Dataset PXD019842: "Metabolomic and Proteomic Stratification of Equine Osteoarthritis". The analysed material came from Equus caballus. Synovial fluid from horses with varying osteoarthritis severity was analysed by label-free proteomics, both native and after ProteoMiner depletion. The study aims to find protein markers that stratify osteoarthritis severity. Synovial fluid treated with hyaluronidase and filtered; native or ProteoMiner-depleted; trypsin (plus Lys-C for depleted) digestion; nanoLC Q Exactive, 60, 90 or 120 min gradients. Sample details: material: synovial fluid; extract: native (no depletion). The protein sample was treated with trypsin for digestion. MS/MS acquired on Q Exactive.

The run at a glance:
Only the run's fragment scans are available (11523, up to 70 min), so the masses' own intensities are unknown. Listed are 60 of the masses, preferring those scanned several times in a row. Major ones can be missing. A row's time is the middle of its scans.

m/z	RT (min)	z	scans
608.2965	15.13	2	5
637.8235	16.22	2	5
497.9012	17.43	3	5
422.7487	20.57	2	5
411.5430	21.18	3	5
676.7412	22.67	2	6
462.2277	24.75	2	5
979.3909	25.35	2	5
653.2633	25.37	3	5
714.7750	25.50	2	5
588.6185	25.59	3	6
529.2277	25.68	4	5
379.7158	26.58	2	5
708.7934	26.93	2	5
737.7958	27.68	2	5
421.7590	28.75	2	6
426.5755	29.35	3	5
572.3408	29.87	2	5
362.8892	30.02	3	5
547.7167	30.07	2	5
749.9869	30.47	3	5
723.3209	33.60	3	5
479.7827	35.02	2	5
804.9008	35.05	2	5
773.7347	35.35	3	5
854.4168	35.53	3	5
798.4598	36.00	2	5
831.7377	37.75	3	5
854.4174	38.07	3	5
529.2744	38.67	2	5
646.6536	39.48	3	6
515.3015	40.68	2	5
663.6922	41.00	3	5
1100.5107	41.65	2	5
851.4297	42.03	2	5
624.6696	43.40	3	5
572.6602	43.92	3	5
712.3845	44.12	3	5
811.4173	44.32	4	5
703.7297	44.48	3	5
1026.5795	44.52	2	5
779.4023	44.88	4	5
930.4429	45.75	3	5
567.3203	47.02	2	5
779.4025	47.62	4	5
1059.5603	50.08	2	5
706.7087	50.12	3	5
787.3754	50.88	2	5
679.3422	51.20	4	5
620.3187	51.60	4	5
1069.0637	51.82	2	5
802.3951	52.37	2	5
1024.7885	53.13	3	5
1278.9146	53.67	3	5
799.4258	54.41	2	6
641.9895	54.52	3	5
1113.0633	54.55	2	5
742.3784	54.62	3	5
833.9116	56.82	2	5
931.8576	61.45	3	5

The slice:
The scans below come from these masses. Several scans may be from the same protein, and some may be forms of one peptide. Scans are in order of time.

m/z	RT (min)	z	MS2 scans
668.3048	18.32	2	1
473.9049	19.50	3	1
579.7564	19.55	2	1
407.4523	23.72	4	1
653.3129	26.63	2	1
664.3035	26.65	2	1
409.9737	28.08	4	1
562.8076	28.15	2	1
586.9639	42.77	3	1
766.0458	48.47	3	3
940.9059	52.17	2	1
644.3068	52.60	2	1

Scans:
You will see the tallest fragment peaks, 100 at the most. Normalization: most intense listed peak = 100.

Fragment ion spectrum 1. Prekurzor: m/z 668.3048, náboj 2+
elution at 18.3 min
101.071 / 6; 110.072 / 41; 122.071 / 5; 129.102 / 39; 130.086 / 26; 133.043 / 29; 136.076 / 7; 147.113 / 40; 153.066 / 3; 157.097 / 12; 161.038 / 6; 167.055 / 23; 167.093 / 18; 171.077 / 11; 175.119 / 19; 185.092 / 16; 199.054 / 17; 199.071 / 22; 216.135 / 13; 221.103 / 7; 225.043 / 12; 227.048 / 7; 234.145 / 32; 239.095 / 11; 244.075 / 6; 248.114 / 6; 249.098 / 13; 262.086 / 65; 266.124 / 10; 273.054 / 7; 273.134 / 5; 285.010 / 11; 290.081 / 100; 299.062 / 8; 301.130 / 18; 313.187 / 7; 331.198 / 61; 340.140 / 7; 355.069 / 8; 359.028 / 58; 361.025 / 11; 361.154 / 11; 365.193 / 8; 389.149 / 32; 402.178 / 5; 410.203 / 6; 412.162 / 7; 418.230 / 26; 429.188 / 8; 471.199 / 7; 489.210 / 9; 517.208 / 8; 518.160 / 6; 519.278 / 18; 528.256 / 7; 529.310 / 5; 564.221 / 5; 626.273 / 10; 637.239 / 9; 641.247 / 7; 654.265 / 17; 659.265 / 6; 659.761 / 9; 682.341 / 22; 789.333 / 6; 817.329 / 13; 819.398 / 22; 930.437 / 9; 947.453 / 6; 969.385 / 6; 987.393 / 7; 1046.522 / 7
Shortlist:
  C(+57.02)EVQHYTSPSK 0.99
Interpreted peaks: 147.113 is y1; 234.145 is y2; 331.198 is y3; 418.230 is y4; 519.278 is y5; 682.341 is y6; 819.398 is y7; 410.203 is y7^2; 947.453 is y8; 1046.522 is y9; 290.081 is b2; 389.149 is b3; 517.208 is b4; 654.265 is b5; 817.329 is b6; 129.102 is y1-H2O; 130.086 is y1-NH3; 216.135 is y2-H2O; 313.187 is y3-H2O; 930.437 is y8-NH3; 637.239 is b5-NH3; 987.393 is b8-H2O; 133.043 is a1; 262.086 is a2; 361.154 is a3; 489.210 is a4; 626.273 is a5; 789.333 is a6; 157.097 is int(SP-CO); 185.092 is int(SP); 266.124 is int(QH); 273.134 is int(HY-CO); 301.130 is int(HY); 365.193 is int(VQH); 402.178 is int(HYT); 429.188 is int(QHY); 528.256 is int(VQHY); 101.071 is imm Q; 110.072 is imm H; 136.076 is imm Y

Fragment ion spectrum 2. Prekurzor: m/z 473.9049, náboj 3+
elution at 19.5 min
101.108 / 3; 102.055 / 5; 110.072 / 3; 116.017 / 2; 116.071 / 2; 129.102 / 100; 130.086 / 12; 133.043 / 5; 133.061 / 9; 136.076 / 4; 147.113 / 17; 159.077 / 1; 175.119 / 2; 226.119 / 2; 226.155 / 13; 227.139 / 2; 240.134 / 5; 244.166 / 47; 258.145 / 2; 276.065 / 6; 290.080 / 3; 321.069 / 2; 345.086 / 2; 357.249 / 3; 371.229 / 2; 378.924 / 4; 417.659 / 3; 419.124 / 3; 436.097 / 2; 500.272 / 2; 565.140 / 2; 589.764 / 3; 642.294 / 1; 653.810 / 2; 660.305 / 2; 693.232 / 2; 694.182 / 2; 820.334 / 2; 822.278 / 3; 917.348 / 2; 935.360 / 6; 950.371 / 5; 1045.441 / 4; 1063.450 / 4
Shortlist:
  IKDC(+57.02)C(+57.02)EEKIPK 0.99
Interpreted peaks: 147.113 is y1; 244.166 is y2; 357.249 is y3; 589.764 is y9^2; 653.810 is y10^2; 935.360 is b7; 1063.450 is b8; 129.102 is y1-H2O; 130.086 is y1-NH3; 226.155 is y2-H2O; 227.139 is y2-NH3; 917.348 is b7-H2O; 1045.441 is b8-H2O; 371.229 is int(EKI); 419.124 is int(C(+57.02)EE); 436.097 is int(DC(+57.02)C(+57.02)); 500.272 is int(EEKI); 565.140 is int(DC(+57.02)C(+57.02)E); 101.108 is imm K; 102.055 is imm E; 133.043 is imm C(cam)

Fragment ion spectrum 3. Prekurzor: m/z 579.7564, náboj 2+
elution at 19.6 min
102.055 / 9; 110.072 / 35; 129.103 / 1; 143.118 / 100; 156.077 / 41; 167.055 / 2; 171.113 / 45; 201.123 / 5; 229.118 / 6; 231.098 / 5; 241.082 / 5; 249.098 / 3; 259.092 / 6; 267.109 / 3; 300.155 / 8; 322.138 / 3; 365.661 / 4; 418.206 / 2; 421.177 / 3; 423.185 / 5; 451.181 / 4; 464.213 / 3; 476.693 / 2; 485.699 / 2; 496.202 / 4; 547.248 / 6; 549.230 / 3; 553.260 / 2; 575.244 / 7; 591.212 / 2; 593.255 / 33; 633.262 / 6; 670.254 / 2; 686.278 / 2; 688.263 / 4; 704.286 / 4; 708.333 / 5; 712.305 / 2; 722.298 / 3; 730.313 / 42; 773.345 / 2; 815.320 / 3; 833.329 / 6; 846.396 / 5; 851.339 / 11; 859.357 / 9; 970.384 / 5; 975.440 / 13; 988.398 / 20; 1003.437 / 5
Shortlist:
  AVEEPPQTEH with a sodium ion in place of a proton (+21.982 Da) (unlocalised) 0.90
Interpreted peaks: 156.077 is y1; 708.333 is y6; 859.357 is y7; 988.398 is y8; 171.113 is b2; 300.155 is b3; 451.181 is b4; 773.345 is b7; 1003.437 is b9; 267.109 is y2-H2O; 421.177 is y7-H2O^2; 970.384 is y8-H2O; 485.699 is y8-H2O^2; 143.118 is a2; 423.185 is a4; 975.440 is a9; 201.123 is int(VE-CO); 229.118 is int(VE); 231.098 is int(TE); 553.260 is int(PPQTE); 102.055 is imm E; 110.072 is imm H

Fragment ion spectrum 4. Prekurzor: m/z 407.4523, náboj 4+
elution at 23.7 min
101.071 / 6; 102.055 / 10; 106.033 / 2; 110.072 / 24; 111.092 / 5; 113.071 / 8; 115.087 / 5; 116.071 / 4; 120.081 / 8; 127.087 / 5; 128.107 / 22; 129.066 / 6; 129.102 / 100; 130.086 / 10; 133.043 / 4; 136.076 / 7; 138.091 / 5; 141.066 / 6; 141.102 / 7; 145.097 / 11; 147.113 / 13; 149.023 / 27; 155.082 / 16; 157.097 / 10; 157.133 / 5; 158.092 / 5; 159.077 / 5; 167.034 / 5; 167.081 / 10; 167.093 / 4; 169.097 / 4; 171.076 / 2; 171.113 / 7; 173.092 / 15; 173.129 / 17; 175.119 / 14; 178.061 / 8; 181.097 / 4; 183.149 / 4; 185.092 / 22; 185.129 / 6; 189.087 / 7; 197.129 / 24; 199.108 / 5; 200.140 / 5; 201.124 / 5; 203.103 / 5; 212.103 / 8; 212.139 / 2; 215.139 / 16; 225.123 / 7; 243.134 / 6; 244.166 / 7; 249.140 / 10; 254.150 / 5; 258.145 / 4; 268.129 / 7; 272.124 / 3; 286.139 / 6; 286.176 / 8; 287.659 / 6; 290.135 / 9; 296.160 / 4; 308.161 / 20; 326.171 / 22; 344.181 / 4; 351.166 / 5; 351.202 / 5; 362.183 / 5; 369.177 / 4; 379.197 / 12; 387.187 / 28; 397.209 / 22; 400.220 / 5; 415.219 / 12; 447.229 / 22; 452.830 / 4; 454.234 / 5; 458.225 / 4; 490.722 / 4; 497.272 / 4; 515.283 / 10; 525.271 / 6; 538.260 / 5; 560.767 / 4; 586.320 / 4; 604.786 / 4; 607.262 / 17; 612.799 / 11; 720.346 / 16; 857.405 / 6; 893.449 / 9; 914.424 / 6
Shortlist:
  (+57.02)-VTPNLMGHLC(+57.02)GNTR 0.70
Interpreted peaks: 175.119 is y1; 447.229 is y4; 607.262 is y5; 720.346 is y6; 857.405 is y7; 914.424 is y8; 157.097 is b1; 258.145 is b2; 158.092 is y1-NH3; 129.102 is a1; 110.072 is imm H; 133.043 is imm C(cam)

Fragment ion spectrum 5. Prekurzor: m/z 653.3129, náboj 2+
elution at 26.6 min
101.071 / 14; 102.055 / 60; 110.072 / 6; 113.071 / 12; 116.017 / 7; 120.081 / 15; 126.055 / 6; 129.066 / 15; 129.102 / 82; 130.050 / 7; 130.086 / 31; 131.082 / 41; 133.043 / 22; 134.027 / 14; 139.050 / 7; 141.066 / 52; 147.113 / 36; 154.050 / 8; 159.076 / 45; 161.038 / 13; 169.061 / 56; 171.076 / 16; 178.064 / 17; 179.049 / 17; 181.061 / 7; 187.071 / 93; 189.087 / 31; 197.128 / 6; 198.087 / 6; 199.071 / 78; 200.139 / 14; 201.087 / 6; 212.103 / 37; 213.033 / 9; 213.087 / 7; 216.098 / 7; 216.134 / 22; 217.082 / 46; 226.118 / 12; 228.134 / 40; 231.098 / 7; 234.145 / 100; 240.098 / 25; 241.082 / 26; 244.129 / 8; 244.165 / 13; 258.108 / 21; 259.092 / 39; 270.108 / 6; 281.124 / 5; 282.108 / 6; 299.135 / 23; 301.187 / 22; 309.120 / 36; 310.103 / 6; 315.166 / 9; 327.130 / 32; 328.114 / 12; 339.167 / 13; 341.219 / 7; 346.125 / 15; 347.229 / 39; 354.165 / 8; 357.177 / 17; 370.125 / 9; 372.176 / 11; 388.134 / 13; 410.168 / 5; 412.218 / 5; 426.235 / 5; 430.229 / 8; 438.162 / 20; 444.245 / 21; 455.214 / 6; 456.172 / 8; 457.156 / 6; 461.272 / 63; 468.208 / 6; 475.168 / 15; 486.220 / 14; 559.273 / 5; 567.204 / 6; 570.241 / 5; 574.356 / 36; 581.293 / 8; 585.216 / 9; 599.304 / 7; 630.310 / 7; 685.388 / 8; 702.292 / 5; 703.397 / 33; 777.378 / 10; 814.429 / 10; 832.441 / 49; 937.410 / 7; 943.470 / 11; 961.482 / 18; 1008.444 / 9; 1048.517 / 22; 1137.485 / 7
Shortlist:
  EGASEEEINLSK 0.99
Interpreted peaks: 147.113 is y1; 234.145 is y2; 347.229 is y3; 461.272 is y4; 574.356 is y5; 703.397 is y6; 832.441 is y7; 961.482 is y8; 1048.517 is y9; 187.071 is b2; 258.108 is b3; 129.102 is y1-H2O; 130.086 is y1-NH3; 216.134 is y2-H2O; 444.245 is y4-NH3; 685.388 is y6-H2O; 814.429 is y7-H2O; 943.470 is y8-H2O; 169.061 is b2-H2O; 240.098 is b3-H2O; 327.130 is b4-H2O; 456.172 is b5-H2O; 585.216 is b6-H2O; 102.055 is a1; 159.076 is a2; 101.071 is int(GA-CO); 129.066 is int(GA); 189.087 is int(SE-CO); 198.087 is int(GAS-H2O); 199.071 is int(SE-H2O); 200.139 is int(IN-CO); 216.098 is int(GAS); 217.082 is int(SE); 228.134 is int(IN); 231.098 is int(EE-CO); 241.082 is int(EE-H2O); 259.092 is int(EE); 315.166 is int(NLS); 328.114 is int(SEE-H2O); 339.167 is int(EIN-H2O); 341.219 is int(INL); 346.125 is int(SEE); 354.165 is int(EEI-H2O); 357.177 is int(EIN); 370.125 is int(EEE-H2O); 372.176 is int(EEI); 388.134 is int(EEE); 475.168 is int(SEEE); 486.220 is int(EEIN)
Probable second peptide in the scan: C(+57.02)C(+57.02)GAEDKEAC(+57.02)FAEEGPK [z=3] - 244.165 is y2; 301.187 is y3; 430.229 is y4; 559.273 is y5; 630.310 is y6; 777.378 is y7; 937.410 is y8; 1008.444 is y9; 1137.485 is y10

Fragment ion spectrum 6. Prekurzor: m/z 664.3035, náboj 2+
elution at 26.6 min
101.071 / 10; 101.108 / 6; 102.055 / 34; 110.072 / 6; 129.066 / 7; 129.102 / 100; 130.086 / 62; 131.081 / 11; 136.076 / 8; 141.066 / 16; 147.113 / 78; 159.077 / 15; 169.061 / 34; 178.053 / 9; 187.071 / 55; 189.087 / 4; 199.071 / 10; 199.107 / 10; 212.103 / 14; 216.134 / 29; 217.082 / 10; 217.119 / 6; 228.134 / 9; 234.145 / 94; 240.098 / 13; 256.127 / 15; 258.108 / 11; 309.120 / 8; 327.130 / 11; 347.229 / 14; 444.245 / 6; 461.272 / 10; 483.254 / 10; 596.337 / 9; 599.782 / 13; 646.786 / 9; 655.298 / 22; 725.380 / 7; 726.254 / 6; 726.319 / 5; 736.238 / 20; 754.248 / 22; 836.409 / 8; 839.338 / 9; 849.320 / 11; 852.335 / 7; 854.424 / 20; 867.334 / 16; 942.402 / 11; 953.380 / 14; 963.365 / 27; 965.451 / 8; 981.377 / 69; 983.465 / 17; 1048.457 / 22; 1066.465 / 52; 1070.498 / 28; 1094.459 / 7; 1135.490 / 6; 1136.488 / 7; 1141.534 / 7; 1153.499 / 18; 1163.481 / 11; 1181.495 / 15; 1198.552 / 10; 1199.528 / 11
Against scan 5, the neutral mass is about 21.98 Da heavier. Recurring here: scan 5's b2, b3, y1, y2, y3 and y4. Shifted by that mass: that scan's y6 to 725.380, y7 to 854.424, y8 to 983.465, y9 to 1070.498.
Shortlist:
  EGASEEEINLSK and a sodium ion in place of a proton (+21.982 Da), position not fixed by the fragments 0.90
Interpreted peaks: 147.113 is y1; 234.145 is y2; 347.229 is y3; 461.272 is y4; 725.380 is y6; 854.424 is y7; 983.465 is y8; 1070.498 is y9; 1141.534 is y10; 1198.552 is y11; 599.782 is y11^2; 187.071 is b2; 258.108 is b3; 754.248 is b7; 867.334 is b8; 981.377 is b9; 1094.459 is b10; 1181.495 is b11; 129.102 is y1-H2O; 130.086 is y1-NH3; 216.134 is y2-H2O; 217.119 is y2-NH3; 444.245 is y4-NH3; 836.409 is y7-H2O; 965.451 is y8-H2O; 169.061 is b2-H2O; 240.098 is b3-H2O; 327.130 is b4-H2O; 736.238 is b7-H2O; 849.320 is b8-H2O; 963.365 is b9-H2O; 1163.481 is b11-H2O; 102.055 is a1; 159.077 is a2; 726.254 is a7; 839.338 is a8; 953.380 is a9; 1066.465 is a10; 1153.499 is a11; 655.298 is prec-H2O^2; 101.071 is int(GA-CO); 129.066 is int(GA); 189.087 is int(SE-CO); 199.071 is int(SE-H2O); 217.082 is int(SE); 228.134 is int(IN); 101.108 is imm K

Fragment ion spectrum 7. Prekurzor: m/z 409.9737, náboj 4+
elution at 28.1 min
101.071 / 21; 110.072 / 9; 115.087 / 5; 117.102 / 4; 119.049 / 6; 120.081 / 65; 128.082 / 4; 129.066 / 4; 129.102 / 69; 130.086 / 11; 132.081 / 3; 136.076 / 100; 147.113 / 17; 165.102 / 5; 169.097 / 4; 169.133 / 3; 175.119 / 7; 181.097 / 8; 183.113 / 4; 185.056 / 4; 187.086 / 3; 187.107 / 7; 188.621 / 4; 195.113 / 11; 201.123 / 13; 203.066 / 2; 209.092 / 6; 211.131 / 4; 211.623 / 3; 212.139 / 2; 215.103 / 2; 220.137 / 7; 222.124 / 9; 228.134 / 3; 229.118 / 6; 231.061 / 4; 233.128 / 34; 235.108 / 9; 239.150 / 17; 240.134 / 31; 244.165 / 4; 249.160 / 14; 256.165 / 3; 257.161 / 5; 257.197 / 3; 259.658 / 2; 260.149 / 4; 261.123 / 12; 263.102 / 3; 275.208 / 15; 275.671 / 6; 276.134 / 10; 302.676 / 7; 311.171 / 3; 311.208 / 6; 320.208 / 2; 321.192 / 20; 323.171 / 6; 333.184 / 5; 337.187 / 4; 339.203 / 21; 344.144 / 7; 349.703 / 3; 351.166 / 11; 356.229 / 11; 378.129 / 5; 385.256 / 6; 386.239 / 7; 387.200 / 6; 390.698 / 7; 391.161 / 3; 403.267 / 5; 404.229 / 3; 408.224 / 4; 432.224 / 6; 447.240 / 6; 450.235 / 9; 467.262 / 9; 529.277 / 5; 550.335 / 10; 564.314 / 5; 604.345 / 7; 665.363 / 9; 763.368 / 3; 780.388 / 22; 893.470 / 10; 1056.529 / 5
Shortlist:
  QKVQPYLDDFQKK 0.99
Interpreted peaks: 147.113 is y1; 275.208 is y2; 403.267 is y3; 550.335 is y4; 275.671 is y4^2; 665.363 is y5; 333.184 is y5^2; 780.388 is y6; 390.698 is y6^2; 893.470 is y7; 447.240 is y7^2; 1056.529 is y8; 257.161 is b2; 356.229 is b3; 129.102 is y1-H2O; 130.086 is y1-NH3; 257.197 is y2-H2O; 385.256 is y3-H2O; 386.239 is y3-NH3; 763.368 is y6-NH3; 239.150 is b2-H2O; 240.134 is b2-NH3; 120.081 is b2-H2O^2; 339.203 is b3-NH3; 467.262 is b4-NH3; 564.314 is b5-NH3; 101.071 is a1; 201.123 is int(LD-CO); 203.066 is int(DD-CO); 228.134 is int(VQ); 229.118 is int(LD); 231.061 is int(DD); 233.128 is int(PY-CO); 235.108 is int(DF-CO); 261.123 is int(PY); 263.102 is int(DF); 276.134 is int(FQ); 344.144 is int(LDD); 378.129 is int(DDF); 391.161 is int(DFQ); 404.229 is int(FQK); 136.076 is imm Y

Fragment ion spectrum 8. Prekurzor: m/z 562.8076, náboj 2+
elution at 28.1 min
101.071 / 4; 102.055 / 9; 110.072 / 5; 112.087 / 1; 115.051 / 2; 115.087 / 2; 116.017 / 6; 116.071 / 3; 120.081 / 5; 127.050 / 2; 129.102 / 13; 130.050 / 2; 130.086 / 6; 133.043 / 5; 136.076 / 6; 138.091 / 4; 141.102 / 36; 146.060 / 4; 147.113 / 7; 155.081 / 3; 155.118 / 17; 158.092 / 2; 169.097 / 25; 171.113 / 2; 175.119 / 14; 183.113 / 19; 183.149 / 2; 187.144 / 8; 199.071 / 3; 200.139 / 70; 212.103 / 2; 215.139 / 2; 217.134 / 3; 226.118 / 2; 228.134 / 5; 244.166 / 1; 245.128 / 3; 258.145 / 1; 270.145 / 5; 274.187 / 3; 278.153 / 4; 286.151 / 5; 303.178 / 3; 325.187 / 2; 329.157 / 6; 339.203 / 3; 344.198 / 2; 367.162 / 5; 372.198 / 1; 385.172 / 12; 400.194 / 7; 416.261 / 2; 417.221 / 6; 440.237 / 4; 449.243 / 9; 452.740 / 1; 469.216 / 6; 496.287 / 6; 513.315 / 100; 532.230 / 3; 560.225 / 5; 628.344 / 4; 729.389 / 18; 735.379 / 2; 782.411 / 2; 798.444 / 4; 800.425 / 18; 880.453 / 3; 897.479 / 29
Shortlist:
  NLPATDPIQR 0.99
Interpreted peaks: 175.119 is y1; 303.178 is y2; 416.261 is y3; 513.315 is y4; 628.344 is y5; 729.389 is y6; 800.425 is y7; 897.479 is y8; 449.243 is y8^2; 228.134 is b2; 325.187 is b3; 158.092 is y1-NH3; 286.151 is y2-NH3; 496.287 is y4-NH3; 782.411 is y7-H2O; 880.453 is y8-NH3; 440.237 is y8-H2O^2; 200.139 is a2; 141.102 is int(PA-CO); 169.097 is int(PA); 270.145 is int(PAT); 339.203 is int(PIQ); 385.172 is int(PATD); 101.071 is imm Q; 112.087 is imm R-NH3

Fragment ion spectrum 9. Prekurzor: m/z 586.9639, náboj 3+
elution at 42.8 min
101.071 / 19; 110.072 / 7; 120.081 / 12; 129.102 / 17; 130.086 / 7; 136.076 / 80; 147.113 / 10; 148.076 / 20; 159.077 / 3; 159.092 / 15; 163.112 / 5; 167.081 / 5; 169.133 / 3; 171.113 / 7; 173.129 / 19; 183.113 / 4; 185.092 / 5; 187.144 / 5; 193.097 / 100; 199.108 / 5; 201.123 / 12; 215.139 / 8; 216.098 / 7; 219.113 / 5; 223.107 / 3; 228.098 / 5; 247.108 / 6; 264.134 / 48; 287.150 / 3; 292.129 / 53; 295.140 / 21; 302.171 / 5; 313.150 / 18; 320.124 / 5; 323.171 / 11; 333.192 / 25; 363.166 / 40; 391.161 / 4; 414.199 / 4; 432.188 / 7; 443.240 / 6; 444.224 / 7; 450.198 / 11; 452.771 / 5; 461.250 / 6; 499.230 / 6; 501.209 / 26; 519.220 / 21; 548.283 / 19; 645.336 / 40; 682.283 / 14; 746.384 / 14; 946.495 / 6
Shortlist:
  (+57.02)-YAASSYLSLTPSQWK 0.75
Interpreted peaks: 147.113 is y1; 333.192 is y2; 461.250 is y3; 548.283 is y4; 645.336 is y5; 323.171 is y5^2; 746.384 is y6; 946.495 is y8; 292.129 is b2; 363.166 is b3; 450.198 is b4; 129.102 is y1-H2O; 130.086 is y1-NH3; 443.240 is y3-H2O; 444.224 is y3-NH3; 432.188 is b4-H2O; 519.220 is b5-H2O; 682.283 is b6-H2O; 193.097 is a1; 264.134 is a2; 159.077 is int(AS); 167.081 is int(PS-H2O); 171.113 is int(TP-CO); 173.129 is int(LS-CO); 183.113 is int(LS-H2O); 185.092 is int(PS); 187.144 is int(LT-CO); 199.108 is int(TP); 201.123 is int(LS); 215.139 is int(LT); 216.098 is int(SQ); 295.140 is int(PSQ-H2O); 302.171 is int(SLT); 313.150 is int(PSQ); 414.199 is int(TPSQ); 499.230 is int(PSQW); 101.071 is imm Q; 136.076 is imm Y; 159.092 is imm W

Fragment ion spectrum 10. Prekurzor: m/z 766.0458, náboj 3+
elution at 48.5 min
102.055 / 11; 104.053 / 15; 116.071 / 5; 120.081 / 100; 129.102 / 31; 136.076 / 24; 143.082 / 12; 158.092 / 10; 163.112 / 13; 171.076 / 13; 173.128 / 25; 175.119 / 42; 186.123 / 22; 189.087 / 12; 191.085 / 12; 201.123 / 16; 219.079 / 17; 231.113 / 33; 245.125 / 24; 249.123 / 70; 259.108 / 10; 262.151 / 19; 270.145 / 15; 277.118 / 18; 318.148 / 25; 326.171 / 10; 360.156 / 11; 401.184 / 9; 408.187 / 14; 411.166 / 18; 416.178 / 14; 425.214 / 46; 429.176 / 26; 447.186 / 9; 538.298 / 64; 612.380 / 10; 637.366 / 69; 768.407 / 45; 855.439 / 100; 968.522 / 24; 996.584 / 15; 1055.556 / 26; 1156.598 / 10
Shortlist:
  EFTSLGKDDFTSLSMVLYSR 0.99
Interpreted peaks: 175.119 is y1; 262.151 is y2; 425.214 is y3; 538.298 is y4; 637.366 is y5; 768.407 is y6; 855.439 is y7; 968.522 is y8; 1055.556 is y9; 1156.598 is y10; 277.118 is b2; 158.092 is y1-NH3; 245.125 is y2-NH3; 408.187 is y3-NH3; 259.108 is b2-H2O; 360.156 is b3-H2O; 447.186 is b4-H2O; 102.055 is a1; 249.123 is a2; 171.076 is int(TS-H2O); 173.128 is int(SL-CO); 186.123 is int(GK); 189.087 is int(TS); 191.085 is int(SM-CO); 201.123 is int(SL); 219.079 is int(SM); 318.148 is int(SMV); 416.178 is int(GKDD); 104.053 is imm M; 120.081 is imm F; 136.076 is imm Y

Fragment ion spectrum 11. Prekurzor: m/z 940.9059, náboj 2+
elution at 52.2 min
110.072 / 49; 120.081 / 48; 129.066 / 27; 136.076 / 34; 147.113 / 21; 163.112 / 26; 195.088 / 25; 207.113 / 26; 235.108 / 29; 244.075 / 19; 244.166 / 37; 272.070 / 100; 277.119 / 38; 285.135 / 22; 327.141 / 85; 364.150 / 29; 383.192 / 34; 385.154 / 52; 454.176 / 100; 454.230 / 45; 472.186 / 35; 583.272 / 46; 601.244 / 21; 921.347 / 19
Shortlist:
  Q(-17.03)C(+57.02)LSFELVDAC(+57.02)TFHGN 0.40
Interpreted peaks: 327.141 is y3; 921.347 is y8; 272.070 is b2; 385.154 is b3; 472.186 is b4; 454.176 is b4-H2O; 601.244 is b5-H2O; 244.075 is a2; 195.088 is int(HG); 207.113 is int(SF-CO); 235.108 is int(SF); 277.119 is int(FE); 285.135 is int(FH); 364.150 is int(SFE); 110.072 is imm H; 120.081 is imm F

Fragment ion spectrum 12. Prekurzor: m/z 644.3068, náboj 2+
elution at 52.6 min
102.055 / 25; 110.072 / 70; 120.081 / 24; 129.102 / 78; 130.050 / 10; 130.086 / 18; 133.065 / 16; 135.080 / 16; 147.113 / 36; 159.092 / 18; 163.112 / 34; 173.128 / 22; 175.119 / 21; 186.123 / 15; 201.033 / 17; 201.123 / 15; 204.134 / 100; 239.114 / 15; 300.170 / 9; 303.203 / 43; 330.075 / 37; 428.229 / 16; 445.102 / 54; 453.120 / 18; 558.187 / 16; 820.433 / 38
Shortlist:
  C(+39.99)GEDLQWLVGK 0.75
Interpreted peaks: 147.113 is y1; 204.134 is y2; 303.203 is y3; 201.033 is b2; 330.075 is b3; 445.102 is b4; 558.187 is b5; 129.102 is y1-H2O; 130.086 is y1-NH3; 186.123 is y2-H2O; 300.170 is int(WL); 428.229 is int(LQW); 102.055 is imm E; 159.092 is imm W

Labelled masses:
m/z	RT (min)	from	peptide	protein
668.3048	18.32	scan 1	C(+57.02)EVQHYTSPSK	Ig-like domain-containing protein (H9GZV1)
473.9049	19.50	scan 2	IKDC(+57.02)C(+57.02)EEKIPK	AFM
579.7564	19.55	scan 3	AVEEPPQTEH + a sodium ion in place of a proton (+21.982 Da) (site open)	Carboxylic ester hydrolase (A0A9L0SFT5)
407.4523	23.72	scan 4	(+57.02)-VTPNLMGHLC(+57.02)GNTR (uncertain)	ECM1, if the peptide is right
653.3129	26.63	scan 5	EGASEEEINLSK	Carboxylic ester hydrolase (A0A9L0SFT5)
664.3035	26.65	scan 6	EGASEEEINLSK with a sodium ion in place of a proton (+21.982 Da) (unlocalised)	Carboxylic ester hydrolase (A0A9L0SFT5)
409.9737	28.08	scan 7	QKVQPYLDDFQKK	APOA1
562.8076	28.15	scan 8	NLPATDPIQR	ECM1
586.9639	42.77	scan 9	(+57.02)-YAASSYLSLTPSQWK (uncertain)	IGL, if the peptide is right
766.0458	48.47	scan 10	EFTSLGKDDFTSLSMVLYSR	Vitamin D-binding protein (F6T0P6)
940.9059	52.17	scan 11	Q(-17.03)C(+57.02)LSFELVDAC(+57.02)TFHGN (only a guess)	Transferrin (F6PKE1), if the peptide is right
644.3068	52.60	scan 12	C(+39.99)GEDLQWLVGK (uncertain)	Complement component C7 (A0A9L0TLN0), if the peptide is right

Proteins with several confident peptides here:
- Scans 3, 5 and 6: 2 peptides of Carboxylic ester hydrolase (LOC100050685, A0A9L0SFT5). These scans cover residues 469-480 and 541-550 of its 550 residues.